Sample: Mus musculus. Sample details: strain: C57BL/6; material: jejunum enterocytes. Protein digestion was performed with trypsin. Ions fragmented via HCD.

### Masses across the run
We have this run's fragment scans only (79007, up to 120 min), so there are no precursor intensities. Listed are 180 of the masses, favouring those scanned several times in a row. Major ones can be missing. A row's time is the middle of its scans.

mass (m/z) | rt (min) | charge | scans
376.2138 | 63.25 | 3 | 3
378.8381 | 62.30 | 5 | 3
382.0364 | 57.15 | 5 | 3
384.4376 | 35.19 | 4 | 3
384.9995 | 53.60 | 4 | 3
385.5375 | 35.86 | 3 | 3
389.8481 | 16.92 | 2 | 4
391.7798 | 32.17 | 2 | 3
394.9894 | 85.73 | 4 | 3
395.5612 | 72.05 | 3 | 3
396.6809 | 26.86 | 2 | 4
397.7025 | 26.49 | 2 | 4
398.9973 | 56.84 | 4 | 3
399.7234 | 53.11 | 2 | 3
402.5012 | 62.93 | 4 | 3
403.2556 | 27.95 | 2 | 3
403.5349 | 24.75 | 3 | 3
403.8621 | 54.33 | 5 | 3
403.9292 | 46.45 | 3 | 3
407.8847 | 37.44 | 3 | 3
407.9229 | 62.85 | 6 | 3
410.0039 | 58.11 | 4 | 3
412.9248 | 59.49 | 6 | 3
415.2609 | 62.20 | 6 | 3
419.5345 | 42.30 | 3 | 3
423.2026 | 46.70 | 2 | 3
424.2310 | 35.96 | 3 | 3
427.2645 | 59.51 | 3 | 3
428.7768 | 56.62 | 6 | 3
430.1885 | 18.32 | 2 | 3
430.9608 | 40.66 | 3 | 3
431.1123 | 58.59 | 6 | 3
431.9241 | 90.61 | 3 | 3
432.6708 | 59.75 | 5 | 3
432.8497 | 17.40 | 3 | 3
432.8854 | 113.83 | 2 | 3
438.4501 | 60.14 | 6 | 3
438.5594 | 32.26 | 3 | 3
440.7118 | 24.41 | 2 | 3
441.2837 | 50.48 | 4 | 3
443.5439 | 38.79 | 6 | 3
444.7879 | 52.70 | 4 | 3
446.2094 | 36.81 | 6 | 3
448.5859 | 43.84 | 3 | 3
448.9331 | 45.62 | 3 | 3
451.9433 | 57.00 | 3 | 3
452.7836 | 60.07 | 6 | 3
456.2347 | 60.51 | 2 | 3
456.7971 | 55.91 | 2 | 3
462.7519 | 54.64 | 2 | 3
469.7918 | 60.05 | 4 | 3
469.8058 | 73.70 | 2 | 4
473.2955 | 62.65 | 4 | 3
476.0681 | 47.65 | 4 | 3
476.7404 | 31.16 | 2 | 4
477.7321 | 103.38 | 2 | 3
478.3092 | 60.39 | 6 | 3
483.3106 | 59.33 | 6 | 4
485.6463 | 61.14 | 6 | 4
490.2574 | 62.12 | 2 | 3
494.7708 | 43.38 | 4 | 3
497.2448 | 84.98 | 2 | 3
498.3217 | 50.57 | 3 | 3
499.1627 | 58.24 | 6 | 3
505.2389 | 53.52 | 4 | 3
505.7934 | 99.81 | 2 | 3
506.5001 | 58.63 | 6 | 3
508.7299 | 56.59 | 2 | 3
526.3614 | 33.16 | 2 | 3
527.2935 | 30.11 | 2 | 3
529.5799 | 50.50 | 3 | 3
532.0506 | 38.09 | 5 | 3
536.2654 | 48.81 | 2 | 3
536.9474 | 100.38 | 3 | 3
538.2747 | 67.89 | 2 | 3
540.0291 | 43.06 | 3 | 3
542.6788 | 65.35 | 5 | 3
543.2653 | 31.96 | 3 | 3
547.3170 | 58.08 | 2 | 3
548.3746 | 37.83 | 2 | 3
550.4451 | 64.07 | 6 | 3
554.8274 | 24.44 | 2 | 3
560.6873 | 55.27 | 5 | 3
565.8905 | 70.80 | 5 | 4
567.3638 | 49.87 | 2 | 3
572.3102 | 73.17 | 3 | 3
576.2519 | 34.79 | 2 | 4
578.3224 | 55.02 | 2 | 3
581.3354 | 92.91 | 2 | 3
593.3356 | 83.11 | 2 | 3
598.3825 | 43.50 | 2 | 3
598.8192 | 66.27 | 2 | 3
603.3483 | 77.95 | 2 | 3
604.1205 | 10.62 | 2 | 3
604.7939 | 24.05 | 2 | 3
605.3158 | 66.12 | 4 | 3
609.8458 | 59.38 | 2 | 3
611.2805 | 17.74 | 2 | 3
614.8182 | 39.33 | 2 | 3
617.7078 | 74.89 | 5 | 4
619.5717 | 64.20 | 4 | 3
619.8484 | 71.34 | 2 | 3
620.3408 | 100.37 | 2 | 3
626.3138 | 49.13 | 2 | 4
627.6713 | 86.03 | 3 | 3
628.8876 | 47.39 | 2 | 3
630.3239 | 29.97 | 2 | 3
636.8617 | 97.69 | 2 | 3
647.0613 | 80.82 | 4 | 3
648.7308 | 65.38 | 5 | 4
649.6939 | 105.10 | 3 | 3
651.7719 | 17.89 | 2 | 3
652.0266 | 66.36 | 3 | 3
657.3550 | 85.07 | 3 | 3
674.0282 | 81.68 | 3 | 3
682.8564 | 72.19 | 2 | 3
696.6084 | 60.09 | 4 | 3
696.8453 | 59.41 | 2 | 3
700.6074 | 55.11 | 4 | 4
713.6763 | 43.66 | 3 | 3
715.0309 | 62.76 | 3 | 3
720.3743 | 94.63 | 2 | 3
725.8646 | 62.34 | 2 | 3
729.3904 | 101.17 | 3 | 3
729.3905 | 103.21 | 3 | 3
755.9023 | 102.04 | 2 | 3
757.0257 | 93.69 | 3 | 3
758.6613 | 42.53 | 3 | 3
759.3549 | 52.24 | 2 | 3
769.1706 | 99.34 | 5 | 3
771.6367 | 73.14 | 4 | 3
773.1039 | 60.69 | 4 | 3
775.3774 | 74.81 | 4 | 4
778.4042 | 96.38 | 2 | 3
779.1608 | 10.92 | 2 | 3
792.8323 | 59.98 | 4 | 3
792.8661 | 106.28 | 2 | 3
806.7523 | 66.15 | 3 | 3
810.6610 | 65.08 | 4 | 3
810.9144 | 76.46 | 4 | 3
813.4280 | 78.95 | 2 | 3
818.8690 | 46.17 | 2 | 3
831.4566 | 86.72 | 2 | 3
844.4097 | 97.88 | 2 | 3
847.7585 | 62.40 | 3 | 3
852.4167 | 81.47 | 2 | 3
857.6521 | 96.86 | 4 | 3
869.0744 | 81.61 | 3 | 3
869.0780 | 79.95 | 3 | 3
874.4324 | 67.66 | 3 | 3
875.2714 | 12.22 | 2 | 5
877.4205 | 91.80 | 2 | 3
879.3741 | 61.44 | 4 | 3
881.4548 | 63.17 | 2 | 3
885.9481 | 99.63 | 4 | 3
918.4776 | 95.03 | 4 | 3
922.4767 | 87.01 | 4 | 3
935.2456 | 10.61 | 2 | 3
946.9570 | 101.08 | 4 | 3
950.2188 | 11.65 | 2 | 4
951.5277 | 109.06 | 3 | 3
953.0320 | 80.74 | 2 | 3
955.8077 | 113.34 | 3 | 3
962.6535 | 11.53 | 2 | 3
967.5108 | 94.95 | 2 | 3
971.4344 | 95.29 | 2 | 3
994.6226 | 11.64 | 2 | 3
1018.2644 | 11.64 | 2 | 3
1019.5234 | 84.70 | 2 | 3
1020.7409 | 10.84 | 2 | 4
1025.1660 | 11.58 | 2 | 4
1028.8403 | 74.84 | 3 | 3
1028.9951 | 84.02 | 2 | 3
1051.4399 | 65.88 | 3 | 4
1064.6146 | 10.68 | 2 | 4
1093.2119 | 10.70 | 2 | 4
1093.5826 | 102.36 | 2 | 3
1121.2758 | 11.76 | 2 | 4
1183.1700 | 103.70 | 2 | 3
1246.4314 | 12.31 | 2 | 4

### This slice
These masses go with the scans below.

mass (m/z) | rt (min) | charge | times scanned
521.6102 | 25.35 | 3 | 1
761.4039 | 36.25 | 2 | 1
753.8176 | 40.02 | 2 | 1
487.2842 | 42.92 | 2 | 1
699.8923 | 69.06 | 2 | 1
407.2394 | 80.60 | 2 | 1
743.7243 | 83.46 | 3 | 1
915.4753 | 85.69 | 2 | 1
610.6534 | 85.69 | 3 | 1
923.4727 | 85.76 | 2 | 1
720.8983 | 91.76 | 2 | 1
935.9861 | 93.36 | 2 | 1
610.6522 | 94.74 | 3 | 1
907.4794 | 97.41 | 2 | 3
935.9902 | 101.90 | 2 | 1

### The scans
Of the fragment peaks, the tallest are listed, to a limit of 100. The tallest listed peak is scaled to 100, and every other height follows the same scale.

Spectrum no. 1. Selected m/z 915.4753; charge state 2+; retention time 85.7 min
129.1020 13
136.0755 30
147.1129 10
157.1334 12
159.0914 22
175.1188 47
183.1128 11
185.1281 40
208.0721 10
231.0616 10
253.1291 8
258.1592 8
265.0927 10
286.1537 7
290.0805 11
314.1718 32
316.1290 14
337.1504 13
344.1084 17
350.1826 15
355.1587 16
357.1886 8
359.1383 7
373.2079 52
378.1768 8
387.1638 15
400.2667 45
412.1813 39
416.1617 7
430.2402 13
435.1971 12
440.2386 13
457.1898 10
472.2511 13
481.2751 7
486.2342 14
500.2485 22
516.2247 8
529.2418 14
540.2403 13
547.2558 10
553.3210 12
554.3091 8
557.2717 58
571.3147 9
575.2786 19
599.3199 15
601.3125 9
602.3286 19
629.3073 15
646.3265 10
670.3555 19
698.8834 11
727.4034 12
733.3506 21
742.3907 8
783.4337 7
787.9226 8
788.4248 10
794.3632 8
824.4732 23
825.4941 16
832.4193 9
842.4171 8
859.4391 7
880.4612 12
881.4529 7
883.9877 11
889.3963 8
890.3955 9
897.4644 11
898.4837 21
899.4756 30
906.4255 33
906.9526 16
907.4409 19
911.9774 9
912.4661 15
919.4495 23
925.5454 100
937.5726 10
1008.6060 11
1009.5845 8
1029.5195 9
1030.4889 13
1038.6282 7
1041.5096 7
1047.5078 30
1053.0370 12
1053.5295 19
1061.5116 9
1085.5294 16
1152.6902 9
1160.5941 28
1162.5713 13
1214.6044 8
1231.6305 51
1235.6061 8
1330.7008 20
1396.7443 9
Fragment matches: 147.1129 (y1) | 373.2079 (y3) | 575.2786 (y4) | 733.3506 (y6) | 832.4193 (y7) | 919.4495 (y8) | 1047.5078 (y9) | 1160.5941 (y10) | 1231.6305 (y11) | 1330.7008 (y12) | 185.1281 (b2) | 314.1718 (b3) | 500.2485 (b4) | 599.3199 (b5) | 670.3555 (b6) | 783.4337 (b7) | 129.1020 (y1-H2O) | 557.2717 (y4-H2O) | 1030.4889 (y9-NH3) | 1214.6044 (y11-NH3) | 157.1334 (a2) | 906.9526 (parent-NH3++) | 387.1638 (int. AEW) | 486.2342 (int. AEWV) | 159.0914 (W immonium)
Rank 1: LAEWVAIQSVSAW(ox)PEK
Confidence: high, 90%

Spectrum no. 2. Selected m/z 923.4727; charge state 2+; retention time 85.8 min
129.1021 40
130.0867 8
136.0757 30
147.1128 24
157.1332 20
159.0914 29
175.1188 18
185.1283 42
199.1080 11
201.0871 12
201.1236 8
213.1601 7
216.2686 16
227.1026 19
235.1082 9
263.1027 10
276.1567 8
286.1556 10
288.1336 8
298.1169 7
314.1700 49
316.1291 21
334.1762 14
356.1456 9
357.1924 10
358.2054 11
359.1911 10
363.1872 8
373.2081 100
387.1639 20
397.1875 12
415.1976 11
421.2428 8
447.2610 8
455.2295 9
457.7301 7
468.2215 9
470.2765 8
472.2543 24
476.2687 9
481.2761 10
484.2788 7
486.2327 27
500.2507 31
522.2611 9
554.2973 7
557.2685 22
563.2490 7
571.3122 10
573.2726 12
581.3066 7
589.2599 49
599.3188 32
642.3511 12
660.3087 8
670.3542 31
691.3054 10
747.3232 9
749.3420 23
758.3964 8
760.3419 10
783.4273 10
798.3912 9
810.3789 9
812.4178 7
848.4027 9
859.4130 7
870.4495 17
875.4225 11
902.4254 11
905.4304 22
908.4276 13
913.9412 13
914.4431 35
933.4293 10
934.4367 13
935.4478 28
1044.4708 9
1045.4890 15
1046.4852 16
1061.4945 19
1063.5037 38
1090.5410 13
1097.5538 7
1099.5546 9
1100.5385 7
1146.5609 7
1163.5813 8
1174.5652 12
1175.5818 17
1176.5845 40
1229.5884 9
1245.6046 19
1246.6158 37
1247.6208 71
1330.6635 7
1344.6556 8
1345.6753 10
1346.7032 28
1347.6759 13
Compared with scan 1, this peptide measures about 15.99 Da heavier. Recurring here: scan 1's b2, b3, b4, b5, b6, b7, y1 and y3. Shifted by that mass: scan 1's y6 to 749.3420, y7 to 848.4027, y8 to 935.4478, y9 to 1063.5037, y10 to 1176.5845.
Fragment matches: 147.1128 (y1) | 276.1567 (y2) | 373.2081 (y3) | 749.3420 (y6) | 848.4027 (y7) | 935.4478 (y8) | 468.2215 (y8++) | 1063.5037 (y9) | 1176.5845 (y10) | 1247.6208 (y11) | 1346.7032 (y12) | 185.1283 (b2) | 314.1700 (b3) | 500.2507 (b4) | 599.3188 (b5) | 670.3542 (b6) | 783.4273 (b7) | 129.1021 (y1-H2O) | 130.0867 (y1-NH3) | 573.2726 (y4-H2O) | 1045.4890 (y9-H2O) | 1046.4852 (y9-NH3) | 581.3066 (b5-H2O) | 157.1332 (a2) | 472.2543 (a4) | 199.1080 (int. PE-CO) | 201.0871 (int. AE) | 227.1026 (int. PE) | 286.1556 (int. WV) | 288.1336 (int. EW-CO) | 298.1169 (int. EW-H2O) | 316.1291 (int. EW) | 357.1924 (int. WVA) | 387.1639 (int. AEW) | 397.1875 (int. EWV-H2O) | 415.1976 (int. EWV) | 470.2765 (int. WVAI) | 486.2327 (int. AEWV) | 159.0914 (W immonium)
Rank 1: LAEWVAIQSVSAW(diox)PEK
Confidence: high, 85%

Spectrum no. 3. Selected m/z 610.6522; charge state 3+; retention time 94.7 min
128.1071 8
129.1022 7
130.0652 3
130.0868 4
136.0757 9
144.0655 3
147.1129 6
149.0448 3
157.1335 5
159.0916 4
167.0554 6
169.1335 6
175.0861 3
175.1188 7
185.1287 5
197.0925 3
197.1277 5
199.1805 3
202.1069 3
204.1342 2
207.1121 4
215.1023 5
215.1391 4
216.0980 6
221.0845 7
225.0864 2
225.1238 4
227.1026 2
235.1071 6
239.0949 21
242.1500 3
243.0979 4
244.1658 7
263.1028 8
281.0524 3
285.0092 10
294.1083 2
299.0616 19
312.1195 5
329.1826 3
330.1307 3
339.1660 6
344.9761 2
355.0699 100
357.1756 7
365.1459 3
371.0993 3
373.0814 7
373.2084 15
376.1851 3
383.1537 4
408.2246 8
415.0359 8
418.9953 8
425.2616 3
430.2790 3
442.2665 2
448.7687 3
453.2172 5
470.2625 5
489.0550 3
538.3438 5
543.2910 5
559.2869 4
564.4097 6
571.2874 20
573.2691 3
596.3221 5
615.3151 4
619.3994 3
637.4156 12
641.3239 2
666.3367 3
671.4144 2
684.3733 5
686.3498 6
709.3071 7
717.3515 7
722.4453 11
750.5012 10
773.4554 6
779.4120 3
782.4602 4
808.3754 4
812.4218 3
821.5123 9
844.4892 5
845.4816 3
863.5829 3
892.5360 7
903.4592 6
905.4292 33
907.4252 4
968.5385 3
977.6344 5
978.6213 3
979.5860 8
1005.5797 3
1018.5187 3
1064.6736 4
Fragment matches: 147.1129 (y1) | 373.2084 (y3) | 559.2869 (y4) | 717.3515 (y6) | 903.4592 (y8) | 185.1287 (b2) | 615.3151 (b5) | 686.3498 (b6) | 129.1022 (y1-H2O) | 130.0868 (y1-NH3) | 157.1335 (a2) | 159.0916 (W immonium)
Rank 1: LAEW(ox)VAIQSVSAWPEK
Confidence: low, 40%

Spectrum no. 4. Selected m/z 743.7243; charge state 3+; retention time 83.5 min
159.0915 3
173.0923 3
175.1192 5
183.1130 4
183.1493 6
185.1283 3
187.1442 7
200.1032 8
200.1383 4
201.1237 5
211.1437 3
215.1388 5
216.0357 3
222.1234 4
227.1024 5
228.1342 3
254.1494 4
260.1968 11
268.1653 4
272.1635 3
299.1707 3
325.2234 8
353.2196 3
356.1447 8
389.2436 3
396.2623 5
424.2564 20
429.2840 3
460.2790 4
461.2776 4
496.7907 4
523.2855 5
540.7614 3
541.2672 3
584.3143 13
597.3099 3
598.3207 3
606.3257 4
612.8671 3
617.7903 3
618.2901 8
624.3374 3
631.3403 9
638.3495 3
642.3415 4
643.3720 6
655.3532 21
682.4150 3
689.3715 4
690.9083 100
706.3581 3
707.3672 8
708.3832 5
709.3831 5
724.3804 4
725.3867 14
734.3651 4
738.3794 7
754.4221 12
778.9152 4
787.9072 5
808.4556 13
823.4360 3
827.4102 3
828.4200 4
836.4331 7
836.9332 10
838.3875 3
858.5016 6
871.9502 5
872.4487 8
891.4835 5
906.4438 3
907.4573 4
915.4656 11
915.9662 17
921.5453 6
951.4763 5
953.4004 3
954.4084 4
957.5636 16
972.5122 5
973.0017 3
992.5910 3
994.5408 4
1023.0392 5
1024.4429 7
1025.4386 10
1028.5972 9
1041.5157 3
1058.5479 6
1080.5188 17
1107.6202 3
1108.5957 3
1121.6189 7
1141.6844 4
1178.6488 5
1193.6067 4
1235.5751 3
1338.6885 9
Fragment matches: 175.1192 (y1) | 584.3143 (y5) | 655.3532 (y6) | 754.4221 (y7) | 891.4835 (y8) | 994.5408 (b8) | 1107.6202 (b9) | 1178.6488 (b10) | 1338.6885 (b11) | 738.3794 (b12++) | 787.9072 (b13++) | 823.4360 (b14++) | 871.9502 (b15++) | 618.2901 (b5-NH3) | 778.9152 (b13-H2O++) | 201.1237 (a2) | 872.4487 (b15++ 13C)
Rank 1: DLSYRLVFLAC(cam)HVAPTNPR
Confidence: very high, 99%

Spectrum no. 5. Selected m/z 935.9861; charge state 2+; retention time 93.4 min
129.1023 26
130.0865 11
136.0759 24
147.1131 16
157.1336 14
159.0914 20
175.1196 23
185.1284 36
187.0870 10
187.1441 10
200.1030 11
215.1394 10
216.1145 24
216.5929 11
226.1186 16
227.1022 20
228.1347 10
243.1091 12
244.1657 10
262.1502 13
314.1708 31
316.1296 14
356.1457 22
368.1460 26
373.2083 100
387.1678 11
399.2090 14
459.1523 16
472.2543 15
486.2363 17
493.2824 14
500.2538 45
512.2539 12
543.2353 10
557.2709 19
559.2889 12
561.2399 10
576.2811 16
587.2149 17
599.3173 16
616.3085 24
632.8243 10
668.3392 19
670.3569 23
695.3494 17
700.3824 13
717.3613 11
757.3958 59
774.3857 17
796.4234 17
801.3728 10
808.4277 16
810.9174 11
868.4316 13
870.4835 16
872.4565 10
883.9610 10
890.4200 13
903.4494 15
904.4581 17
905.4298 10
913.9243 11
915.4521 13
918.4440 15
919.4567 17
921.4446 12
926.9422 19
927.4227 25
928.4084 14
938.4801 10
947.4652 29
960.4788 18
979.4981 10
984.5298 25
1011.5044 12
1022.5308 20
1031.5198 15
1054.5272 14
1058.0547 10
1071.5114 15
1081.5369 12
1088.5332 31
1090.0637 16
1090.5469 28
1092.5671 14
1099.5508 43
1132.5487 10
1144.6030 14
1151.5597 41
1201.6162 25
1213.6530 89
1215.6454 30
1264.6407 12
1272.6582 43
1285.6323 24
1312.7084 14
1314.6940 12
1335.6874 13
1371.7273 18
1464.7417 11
Fragment matches: nothing assigned
Rank 1: unidentified

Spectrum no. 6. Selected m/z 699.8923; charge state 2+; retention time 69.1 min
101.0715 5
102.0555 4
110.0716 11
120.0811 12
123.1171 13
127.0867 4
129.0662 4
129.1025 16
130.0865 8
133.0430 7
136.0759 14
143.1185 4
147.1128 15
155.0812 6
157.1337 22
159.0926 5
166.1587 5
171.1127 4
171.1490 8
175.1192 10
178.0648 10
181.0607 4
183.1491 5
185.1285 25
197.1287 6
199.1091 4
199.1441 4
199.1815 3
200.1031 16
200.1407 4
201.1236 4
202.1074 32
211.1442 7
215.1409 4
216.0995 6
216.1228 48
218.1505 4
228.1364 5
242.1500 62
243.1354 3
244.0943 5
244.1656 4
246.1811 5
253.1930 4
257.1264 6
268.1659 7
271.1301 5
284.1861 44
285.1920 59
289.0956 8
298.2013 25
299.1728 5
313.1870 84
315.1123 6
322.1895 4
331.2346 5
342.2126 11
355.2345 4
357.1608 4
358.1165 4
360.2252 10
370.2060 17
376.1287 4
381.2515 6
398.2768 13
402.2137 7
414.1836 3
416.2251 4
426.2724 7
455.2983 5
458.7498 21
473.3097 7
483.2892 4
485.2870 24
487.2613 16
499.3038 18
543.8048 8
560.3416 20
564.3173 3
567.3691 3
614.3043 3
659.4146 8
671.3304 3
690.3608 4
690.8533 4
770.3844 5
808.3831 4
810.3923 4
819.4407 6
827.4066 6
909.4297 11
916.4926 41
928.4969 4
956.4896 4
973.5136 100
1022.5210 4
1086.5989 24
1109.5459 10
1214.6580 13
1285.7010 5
Fragment matches: 147.1128 (y1) | 246.1811 (y2) | 360.2252 (y3) | 473.3097 (y4) | 560.3416 (y5) | 659.4146 (y6) | 819.4407 (y7) | 916.4926 (y8) | 458.7498 (y8++) | 973.5136 (y9) | 487.2613 (y9++) | 1086.5989 (y10) | 543.8048 (y10++) | 1214.6580 (y12) | 1285.7010 (y13) | 185.1285 (b2) | 242.1500 (b3) | 313.1870 (b4) | 426.2724 (b5) | 483.2892 (b6) | 129.1025 (y1-H2O) | 130.0865 (y1-NH3) | 342.2126 (y3-H2O) | 455.2983 (y4-H2O) | 956.4896 (y9-NH3) | 157.1337 (a2) | 285.1920 (a4) | 398.2768 (a5) | 101.0715 (int. AG-CO) | 127.0867 (int. GP-CO) | 129.0662 (int. AG) | 143.1185 (int. IG-CO) | 155.0812 (int. GP) | 171.1127 (int. IG) | 200.1031 (int. AGA) | 200.1407 (int. LN-CO) | 201.1236 (int. SL) | 228.1364 (int. LN) | 268.1659 (int. IGP) | 299.1728 (int. GAIG) | 315.1123 (int. GPC(cam)) | 357.1608 (int. PC(cam)V) | 414.1836 (int. GPC(cam)V) | 133.0430 (C(cam) immonium)
Rank 1: IAGAIGPC(cam)VSLNVK
Confidence: very high, 99%

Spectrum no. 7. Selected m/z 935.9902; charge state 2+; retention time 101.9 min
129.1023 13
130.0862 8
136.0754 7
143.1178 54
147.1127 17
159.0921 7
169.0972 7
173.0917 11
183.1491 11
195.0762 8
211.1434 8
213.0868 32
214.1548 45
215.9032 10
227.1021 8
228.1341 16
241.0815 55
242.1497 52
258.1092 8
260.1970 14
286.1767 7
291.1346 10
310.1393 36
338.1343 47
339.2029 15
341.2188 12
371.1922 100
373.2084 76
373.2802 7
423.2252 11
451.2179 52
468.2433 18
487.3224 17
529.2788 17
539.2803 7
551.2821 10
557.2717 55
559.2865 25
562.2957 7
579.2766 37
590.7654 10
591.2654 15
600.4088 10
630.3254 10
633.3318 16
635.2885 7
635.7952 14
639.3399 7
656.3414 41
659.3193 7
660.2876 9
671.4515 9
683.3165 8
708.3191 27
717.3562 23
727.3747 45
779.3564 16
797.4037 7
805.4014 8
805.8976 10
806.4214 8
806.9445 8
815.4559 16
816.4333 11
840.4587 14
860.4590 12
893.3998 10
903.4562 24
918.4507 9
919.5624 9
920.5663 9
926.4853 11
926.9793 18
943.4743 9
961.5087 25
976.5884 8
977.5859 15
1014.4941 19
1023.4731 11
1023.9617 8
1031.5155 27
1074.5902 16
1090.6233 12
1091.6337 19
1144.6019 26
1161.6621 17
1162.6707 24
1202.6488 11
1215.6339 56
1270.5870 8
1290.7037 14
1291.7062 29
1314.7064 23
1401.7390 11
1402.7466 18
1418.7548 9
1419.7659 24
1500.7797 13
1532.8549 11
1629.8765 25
Fragment matches: 147.1127 (y1) | 373.2084 (y3) | 559.2865 (y4) | 630.3254 (y5) | 717.3562 (y6) | 816.4333 (y7) | 903.4562 (y8) | 1031.5155 (y9) | 1144.6019 (y10) | 1215.6339 (y11) | 1314.7064 (y12) | 1500.7797 (y13) | 242.1497 (b2) | 371.1922 (b3) | 557.2717 (b4) | 656.3414 (b5) | 727.3747 (b6) | 840.4587 (b7) | 129.1023 (y1-H2O) | 130.0862 (y1-NH3) | 1014.4941 (y9-NH3) | 143.1178 (a1) | 214.1548 (a2) | 529.2788 (a4) | 926.9793 (parent-H2O++) | 227.1021 (int. PE) | 159.0921 (W immonium)
Rank 1: (cam)-LAEWVAIQSVSAWPEK
Confidence: moderate, 75%

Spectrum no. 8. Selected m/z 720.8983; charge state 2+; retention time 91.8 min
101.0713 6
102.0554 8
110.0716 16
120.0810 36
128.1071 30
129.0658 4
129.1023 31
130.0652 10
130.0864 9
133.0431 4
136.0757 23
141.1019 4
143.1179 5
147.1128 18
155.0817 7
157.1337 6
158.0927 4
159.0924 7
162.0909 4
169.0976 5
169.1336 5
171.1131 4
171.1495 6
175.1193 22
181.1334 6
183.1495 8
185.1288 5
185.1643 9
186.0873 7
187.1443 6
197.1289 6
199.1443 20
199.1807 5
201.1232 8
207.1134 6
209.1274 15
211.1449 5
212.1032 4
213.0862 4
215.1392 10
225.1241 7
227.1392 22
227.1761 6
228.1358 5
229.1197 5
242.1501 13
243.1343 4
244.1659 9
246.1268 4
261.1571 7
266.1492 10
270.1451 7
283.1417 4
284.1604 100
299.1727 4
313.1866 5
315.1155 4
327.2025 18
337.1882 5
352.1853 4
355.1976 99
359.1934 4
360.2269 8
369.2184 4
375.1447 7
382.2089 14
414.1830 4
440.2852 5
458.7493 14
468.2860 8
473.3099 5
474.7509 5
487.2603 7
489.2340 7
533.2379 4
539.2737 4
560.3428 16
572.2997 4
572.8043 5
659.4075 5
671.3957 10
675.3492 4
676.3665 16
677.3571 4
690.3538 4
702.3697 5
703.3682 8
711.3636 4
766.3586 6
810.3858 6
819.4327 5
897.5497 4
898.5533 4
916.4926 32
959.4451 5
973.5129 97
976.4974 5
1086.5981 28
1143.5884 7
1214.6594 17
Against scan 6, the neutral mass is about 42.01 Da heavier. Recurring here: scan 6's y6, y7, y8, y8++, y9, y9++, y10 and y12. Shifted by that mass: that scan's b2 to 227.1392, b3 to 284.1604, b4 to 355.1976, b5 to 468.2860.
Fragment matches: 147.1128 (y1) | 360.2269 (y3) | 473.3099 (y4) | 560.3428 (y5) | 659.4075 (y6) | 819.4327 (y7) | 916.4926 (y8) | 458.7493 (y8++) | 973.5129 (y9) | 487.2603 (y9++) | 1086.5981 (y10) | 1214.6594 (y12) | 227.1392 (b2) | 284.1604 (b3) | 355.1976 (b4) | 468.2860 (b5) | 129.1023 (y1-H2O) | 130.0864 (y1-NH3) | 209.1274 (b2-H2O) | 266.1492 (b3-H2O) | 337.1882 (b4-H2O) | 128.1071 (a1) | 199.1443 (a2) | 327.2025 (a4) | 440.2852 (a5) | 101.0713 (int. AG-CO) | 129.0658 (int. AG) | 143.1179 (int. IG-CO) | 155.0817 (int. GP) | 157.1337 (int. AI-CO) | 171.1131 (int. IG) | 185.1288 (int. AI) | 201.1232 (int. SL) | 228.1358 (int. LN) | 242.1501 (int. GAI) | 299.1727 (int. GAIG) | 313.1866 (int. AGAI) | 414.1830 (int. GPC(cam)V) | 133.0431 (C(cam) immonium)
Rank 1: (ac)-IAGAIGPC(cam)VSLNVK
Confidence: moderate, 80%

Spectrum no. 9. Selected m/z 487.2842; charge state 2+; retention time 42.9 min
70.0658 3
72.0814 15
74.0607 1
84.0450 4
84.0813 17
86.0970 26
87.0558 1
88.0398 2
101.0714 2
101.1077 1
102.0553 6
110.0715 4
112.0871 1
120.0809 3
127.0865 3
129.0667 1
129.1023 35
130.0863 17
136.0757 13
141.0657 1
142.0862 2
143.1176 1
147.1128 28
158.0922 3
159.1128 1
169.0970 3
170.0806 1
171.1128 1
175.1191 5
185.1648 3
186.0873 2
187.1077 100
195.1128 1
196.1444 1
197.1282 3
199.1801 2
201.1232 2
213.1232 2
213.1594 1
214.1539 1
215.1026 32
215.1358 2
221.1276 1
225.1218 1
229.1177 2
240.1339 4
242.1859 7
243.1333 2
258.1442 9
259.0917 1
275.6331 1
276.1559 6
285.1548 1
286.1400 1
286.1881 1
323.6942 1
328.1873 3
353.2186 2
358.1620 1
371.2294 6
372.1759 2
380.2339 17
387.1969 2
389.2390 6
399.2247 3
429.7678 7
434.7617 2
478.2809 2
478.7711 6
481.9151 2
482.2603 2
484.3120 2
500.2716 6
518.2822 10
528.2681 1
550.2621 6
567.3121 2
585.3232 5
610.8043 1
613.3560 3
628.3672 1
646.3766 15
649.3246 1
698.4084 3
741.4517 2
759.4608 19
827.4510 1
Fragment matches: 147.1128 (y1) | 276.1559 (y2) | 389.2390 (y3) | 518.2822 (y4) | 646.3766 (y5) | 323.6942 (y5++) | 759.4608 (y6) | 380.2339 (y6++) | 429.7678 (y7++) | 215.1026 (b2) | 328.1873 (b3) | 585.3232 (b5) | 698.4084 (b6) | 827.4510 (b7) | 129.1023 (y1-H2O) | 130.0863 (y1-NH3) | 258.1442 (y2-H2O) | 371.2294 (y3-H2O) | 500.2716 (y4-H2O) | 628.3672 (y5-H2O) | 741.4517 (y6-H2O) | 567.3121 (b5-H2O) | 88.0398 (a1) | 187.1077 (a2) | 478.2809 (parent-H2O++) | 478.7711 (parent-NH3++) | 185.1648 (int. VL-CO) | 213.1594 (int. VL) | 225.1218 (int. EI-H2O) | 242.1859 (int. LK) | 243.1333 (int. EI) | 372.1759 (int. EIE) | 484.3120 (int. LKEI) | 72.0814 (V immonium) | 84.0450 (E-H2O immonium) | 84.0813 (K-NH3 immonium) | 86.0970 (L/I immonium) | 101.1077 (K immonium) | 102.0553 (E immonium)
Rank 1: DVLKEIEK
Confidence: very high, 99%

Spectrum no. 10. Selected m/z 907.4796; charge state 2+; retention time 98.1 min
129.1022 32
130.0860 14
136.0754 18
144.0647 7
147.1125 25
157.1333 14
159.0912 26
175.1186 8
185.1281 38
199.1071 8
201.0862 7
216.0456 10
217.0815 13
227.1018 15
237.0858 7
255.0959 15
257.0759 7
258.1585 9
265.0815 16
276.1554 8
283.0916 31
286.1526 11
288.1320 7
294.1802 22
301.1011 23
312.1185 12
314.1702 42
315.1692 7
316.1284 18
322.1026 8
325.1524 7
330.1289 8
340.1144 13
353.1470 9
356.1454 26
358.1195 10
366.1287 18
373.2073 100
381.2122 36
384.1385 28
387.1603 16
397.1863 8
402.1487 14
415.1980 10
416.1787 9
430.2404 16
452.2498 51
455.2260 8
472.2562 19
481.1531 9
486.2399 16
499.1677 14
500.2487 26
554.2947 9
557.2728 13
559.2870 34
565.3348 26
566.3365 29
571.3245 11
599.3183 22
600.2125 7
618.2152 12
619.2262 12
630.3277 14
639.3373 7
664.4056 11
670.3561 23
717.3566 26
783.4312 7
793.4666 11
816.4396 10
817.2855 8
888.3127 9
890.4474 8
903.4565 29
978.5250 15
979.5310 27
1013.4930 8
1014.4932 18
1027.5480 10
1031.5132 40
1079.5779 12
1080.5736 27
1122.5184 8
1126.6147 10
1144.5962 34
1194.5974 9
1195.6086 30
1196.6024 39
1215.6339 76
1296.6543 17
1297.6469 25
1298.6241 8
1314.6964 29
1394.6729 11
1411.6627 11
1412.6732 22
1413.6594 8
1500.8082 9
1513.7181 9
Relative to scan 1, the neutral mass is about 15.99 Da lighter. Shared peaks include scan 1's b2, b3, b4, b5, b6, b7, y1 and y3. Moved by the same mass: that scan's y4 to 559.2870, y6 to 717.3566, y8 to 903.4565, y9 to 1031.5132, y10 to 1144.5962.
Fragment matches: 147.1125 (y1) | 276.1554 (y2) | 373.2073 (y3) | 559.2870 (y4) | 630.3277 (y5) | 717.3566 (y6) | 903.4565 (y8) | 1031.5132 (y9) | 1144.5962 (y10) | 1215.6339 (y11) | 1314.6964 (y12) | 185.1281 (b2) | 314.1702 (b3) | 500.2487 (b4) | 599.3183 (b5) | 670.3561 (b6) | 783.4312 (b7) | 129.1022 (y1-H2O) | 130.0860 (y1-NH3) | 1014.4932 (y9-NH3) | 1079.5779 (b10-H2O) | 1080.5736 (b10-NH3) | 157.1333 (a2) | 472.2562 (a4) | 571.3245 (a5) | 397.1863 (int. EWV-H2O) | 415.1980 (int. EWV) | 159.0912 (W immonium)
Rank 1: LAEWVAIQSVSAWPEK
Confidence: very high, 99%

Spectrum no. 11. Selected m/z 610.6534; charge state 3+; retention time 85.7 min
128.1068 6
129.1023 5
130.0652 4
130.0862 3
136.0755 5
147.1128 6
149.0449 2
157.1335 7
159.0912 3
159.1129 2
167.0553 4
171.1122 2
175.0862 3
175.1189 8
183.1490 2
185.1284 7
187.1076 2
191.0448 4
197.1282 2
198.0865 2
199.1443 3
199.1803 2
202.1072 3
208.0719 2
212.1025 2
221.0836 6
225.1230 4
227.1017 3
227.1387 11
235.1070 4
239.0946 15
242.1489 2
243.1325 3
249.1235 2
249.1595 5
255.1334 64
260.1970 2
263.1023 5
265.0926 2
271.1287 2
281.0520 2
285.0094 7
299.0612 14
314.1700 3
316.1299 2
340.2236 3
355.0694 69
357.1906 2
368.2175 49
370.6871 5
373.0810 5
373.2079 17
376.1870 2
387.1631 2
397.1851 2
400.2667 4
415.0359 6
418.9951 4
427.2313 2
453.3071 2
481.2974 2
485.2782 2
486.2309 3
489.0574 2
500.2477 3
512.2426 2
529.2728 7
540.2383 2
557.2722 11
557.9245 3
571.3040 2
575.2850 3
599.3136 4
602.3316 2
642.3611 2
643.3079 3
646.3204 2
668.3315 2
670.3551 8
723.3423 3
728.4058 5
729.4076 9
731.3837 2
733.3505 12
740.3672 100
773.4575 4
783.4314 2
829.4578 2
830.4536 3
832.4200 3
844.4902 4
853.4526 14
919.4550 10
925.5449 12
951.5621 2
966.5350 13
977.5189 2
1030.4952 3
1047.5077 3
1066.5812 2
Same neutral mass as scan 1, at another charge and at about the same time. The peaks in common include scan 1's b7, y1, y3, y4, y6, y7, y8 and y9.
Fragment matches: 147.1128 (y1) | 373.2079 (y3) | 187.1076 (y3++) | 575.2850 (y4) | 646.3204 (y5) | 733.3505 (y6) | 832.4200 (y7) | 919.4550 (y8) | 1047.5077 (y9) | 185.1284 (b2) | 314.1700 (b3) | 500.2477 (b4) | 599.3136 (b5) | 670.3551 (b6) | 783.4314 (b7) | 129.1023 (y1-H2O) | 130.0862 (y1-NH3) | 557.2722 (y4-H2O) | 1030.4952 (y9-NH3) | 157.1335 (a2) | 642.3611 (a6) | 159.0912 (W immonium)
Rank 1: LAEWVAIQSVSAW(ox)PEK
Confidence: high, 90%

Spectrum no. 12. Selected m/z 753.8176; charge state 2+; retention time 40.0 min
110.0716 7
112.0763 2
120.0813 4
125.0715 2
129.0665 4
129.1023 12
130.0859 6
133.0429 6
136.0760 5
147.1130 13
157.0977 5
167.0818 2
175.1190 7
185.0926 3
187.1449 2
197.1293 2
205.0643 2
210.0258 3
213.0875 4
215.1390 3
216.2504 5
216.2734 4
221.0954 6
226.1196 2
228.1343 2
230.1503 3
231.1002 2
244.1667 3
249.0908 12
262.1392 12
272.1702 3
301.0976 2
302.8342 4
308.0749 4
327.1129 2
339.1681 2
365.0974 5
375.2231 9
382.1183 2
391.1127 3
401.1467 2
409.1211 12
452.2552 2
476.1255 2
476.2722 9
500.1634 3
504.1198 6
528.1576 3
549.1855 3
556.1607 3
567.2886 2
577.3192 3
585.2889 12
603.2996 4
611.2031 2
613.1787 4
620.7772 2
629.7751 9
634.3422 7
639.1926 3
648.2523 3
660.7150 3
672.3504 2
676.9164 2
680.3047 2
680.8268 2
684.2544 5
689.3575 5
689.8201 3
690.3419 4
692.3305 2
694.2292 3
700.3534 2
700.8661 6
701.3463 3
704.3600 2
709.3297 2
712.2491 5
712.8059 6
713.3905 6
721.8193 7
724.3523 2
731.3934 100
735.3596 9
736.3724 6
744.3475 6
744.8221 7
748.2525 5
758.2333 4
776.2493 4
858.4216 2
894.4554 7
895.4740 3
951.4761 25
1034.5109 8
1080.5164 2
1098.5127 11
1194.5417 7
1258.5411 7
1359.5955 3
Fragment matches: 147.1130 (y1) | 262.1392 (y2) | 375.2231 (y3) | 476.2722 (y4) | 577.3192 (y5) | 634.3422 (y6) | 731.3934 (y7) | 894.4554 (y8) | 951.4761 (y9) | 1098.5127 (y10) | 1258.5411 (y11) | 629.7751 (y11++) | 1359.5955 (y12) | 680.3047 (y12++) | 249.0908 (b2) | 409.1211 (b3) | 556.1607 (b4) | 613.1787 (b5) | 776.2493 (b6) | 129.1023 (y1-H2O) | 130.0859 (y1-NH3) | 713.3905 (y7-H2O) | 1034.5109 (y10-CH4SO) | 1080.5164 (y10-H2O) | 1194.5417 (y11-CH4SO) | 620.7772 (y11-H2O++) | 185.0926 (b2-CH4SO) | 391.1127 (b3-H2O) | 758.2333 (b6-H2O) | 221.0954 (a2) | 528.1576 (a4) | 721.8193 (parent-CH4SO++) | 187.1449 (int. TL-CO) | 197.1293 (int. TL-H2O) | 205.0643 (int. M(ox)G) | 215.1390 (int. TL) | 308.0749 (int. C(cam)M(ox)) | 365.0974 (int. C(cam)M(ox)G) | 585.2889 (int. PGTTLD) | 133.0429 (C(cam) immonium) | 136.0760 (Y immonium)
Rank 1: M(ox)TC(cam)M(ox)GYPGTTLDK
Confidence: very high, 99%

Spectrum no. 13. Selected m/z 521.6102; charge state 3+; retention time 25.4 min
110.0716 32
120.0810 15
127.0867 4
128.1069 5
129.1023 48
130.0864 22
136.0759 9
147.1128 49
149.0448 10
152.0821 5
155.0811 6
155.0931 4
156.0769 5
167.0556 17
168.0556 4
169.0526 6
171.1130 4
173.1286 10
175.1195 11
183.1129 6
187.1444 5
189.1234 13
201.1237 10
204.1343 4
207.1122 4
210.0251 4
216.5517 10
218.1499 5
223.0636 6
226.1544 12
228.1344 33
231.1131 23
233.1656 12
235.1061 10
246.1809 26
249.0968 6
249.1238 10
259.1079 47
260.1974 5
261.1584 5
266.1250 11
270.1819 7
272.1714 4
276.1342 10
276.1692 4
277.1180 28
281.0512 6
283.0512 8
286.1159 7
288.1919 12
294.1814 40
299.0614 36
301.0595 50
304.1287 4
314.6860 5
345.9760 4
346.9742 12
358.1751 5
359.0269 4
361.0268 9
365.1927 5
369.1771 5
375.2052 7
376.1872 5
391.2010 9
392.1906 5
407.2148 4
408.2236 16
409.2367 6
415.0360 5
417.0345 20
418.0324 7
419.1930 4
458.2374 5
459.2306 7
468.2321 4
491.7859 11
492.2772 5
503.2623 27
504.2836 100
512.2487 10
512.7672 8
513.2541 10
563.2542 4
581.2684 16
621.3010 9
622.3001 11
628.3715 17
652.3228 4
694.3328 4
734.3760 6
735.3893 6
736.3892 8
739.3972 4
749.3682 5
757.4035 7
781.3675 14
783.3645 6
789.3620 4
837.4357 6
Fragment matches: 147.1128 (y1) | 260.1974 (y2) | 628.3715 (y6) | 314.6860 (y6++) | 757.4035 (y7) | 491.7859 (y9++) | 266.1250 (b2) | 365.1927 (b3) | 581.2684 (b5) | 468.2321 (b8++) | 652.3228 (b12++) | 129.1023 (y1-H2O) | 130.0864 (y1-NH3) | 739.3972 (y7-H2O) | 249.0968 (b2-NH3) | 563.2542 (b5-H2O) | 459.2306 (b8-H2O++) | 110.0716 (H immonium)
Rank 1: HQVSEPKEPEAAIK
Confidence: very high, 99%

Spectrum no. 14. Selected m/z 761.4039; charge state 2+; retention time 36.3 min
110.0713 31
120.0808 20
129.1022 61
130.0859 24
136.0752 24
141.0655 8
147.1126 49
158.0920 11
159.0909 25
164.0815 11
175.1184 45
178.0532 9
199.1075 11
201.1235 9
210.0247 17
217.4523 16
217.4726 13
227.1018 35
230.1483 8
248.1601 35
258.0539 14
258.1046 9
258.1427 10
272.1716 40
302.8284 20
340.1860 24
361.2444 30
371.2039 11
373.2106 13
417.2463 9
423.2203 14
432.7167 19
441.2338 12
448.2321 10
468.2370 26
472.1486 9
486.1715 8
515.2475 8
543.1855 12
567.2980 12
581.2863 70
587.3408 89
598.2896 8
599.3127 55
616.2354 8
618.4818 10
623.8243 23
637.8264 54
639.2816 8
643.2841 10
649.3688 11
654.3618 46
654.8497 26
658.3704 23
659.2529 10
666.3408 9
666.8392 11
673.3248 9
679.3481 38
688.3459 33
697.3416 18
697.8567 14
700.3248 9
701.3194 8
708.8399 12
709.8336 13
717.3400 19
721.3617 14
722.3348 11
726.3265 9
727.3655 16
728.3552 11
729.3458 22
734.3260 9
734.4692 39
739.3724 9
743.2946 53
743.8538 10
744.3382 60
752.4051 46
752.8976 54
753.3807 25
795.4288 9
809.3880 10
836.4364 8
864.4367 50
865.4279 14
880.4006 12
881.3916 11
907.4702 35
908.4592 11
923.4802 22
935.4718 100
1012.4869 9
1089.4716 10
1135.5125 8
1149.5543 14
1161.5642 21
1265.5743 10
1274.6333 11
Fragment matches: 147.1126 (y1) | 248.1601 (y2) | 361.2444 (y3) | 587.3408 (y5) | 658.3704 (y6) | 795.4288 (y7) | 923.4802 (y9) | 654.3618 (y12++) | 371.2039 (b3) | 599.3127 (b5) | 727.3655 (b7) | 864.4367 (b8) | 432.7167 (b8++) | 935.4718 (b9) | 468.2370 (b9++) | 1161.5642 (b11) | 581.2863 (b11++) | 1274.6333 (b12) | 637.8264 (b12++) | 688.3459 (b13++) | 129.1022 (y1-H2O) | 130.0859 (y1-NH3) | 230.1483 (y2-H2O) | 567.2980 (y11-H2O++) | 679.3481 (b13-H2O++) | 836.4364 (a8) | 907.4702 (a9) | 752.4051 (parent-H2O++) | 752.8976 (parent-NH3++) | 199.1075 (int. PE-CO) | 227.1018 (int. PE) | 340.1860 (int. PEL) | 441.2338 (int. PELT) | 110.0713 (H immonium)
Rank 1: VDRLDGAHAPELTK
Confidence: very high, 99%

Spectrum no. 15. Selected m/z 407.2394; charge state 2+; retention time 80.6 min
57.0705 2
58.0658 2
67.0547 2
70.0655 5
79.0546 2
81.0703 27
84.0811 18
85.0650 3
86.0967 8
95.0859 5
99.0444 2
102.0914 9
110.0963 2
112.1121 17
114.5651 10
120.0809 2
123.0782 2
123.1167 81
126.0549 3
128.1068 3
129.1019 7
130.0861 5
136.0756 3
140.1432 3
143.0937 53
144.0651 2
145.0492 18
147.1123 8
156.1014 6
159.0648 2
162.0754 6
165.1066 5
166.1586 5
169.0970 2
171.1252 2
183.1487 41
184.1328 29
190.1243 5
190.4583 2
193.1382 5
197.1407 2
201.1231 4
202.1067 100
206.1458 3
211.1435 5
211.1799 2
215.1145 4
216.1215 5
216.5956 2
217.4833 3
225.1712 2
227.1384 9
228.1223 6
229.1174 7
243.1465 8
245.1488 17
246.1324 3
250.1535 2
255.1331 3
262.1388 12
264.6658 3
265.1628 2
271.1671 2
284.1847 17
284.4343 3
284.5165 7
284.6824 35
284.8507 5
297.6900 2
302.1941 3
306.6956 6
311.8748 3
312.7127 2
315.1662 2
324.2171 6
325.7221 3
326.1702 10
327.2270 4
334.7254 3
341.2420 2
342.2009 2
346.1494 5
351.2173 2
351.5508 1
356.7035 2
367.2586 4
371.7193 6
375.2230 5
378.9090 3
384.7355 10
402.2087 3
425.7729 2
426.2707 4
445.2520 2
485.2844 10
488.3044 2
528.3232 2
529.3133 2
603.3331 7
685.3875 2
Fragment matches: 147.1123 (y1) | 262.1388 (y2) | 375.2230 (y3) | 488.3044 (y4) | 603.3331 (y5) | 211.1435 (b2) | 326.1702 (b3) | 129.1019 (y1-H2O) | 130.0861 (y1-NH3) | 70.0655 (a1) | 183.1487 (a2) | 84.0811 (K-NH3 immonium) | 86.0967 (L/I immonium)
Rank 1: (+26)-ALDLLDK
Confidence: very low, 35%

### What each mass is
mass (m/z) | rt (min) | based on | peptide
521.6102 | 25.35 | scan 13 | HQVSEPKEPEAAIK
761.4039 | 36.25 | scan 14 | VDRLDGAHAPELTK
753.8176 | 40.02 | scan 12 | M(ox)TC(cam)M(ox)GYPGTTLDK
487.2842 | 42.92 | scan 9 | DVLKEIEK
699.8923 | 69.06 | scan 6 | IAGAIGPC(cam)VSLNVK
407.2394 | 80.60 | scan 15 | (+26)-ALDLLDK (only a guess)
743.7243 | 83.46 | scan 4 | DLSYRLVFLAC(cam)HVAPTNPR
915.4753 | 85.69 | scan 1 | LAEWVAIQSVSAW(ox)PEK
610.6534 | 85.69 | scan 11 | LAEWVAIQSVSAW(ox)PEK
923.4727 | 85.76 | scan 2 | LAEWVAIQSVSAW(diox)PEK
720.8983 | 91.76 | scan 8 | (ac)-IAGAIGPC(cam)VSLNVK (uncertain)
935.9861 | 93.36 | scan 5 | unlabelled
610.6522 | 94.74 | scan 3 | LAEW(ox)VAIQSVSAWPEK (only a guess)
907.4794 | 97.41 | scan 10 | LAEWVAIQSVSAWPEK
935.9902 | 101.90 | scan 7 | (cam)-LAEWVAIQSVSAWPEK (uncertain)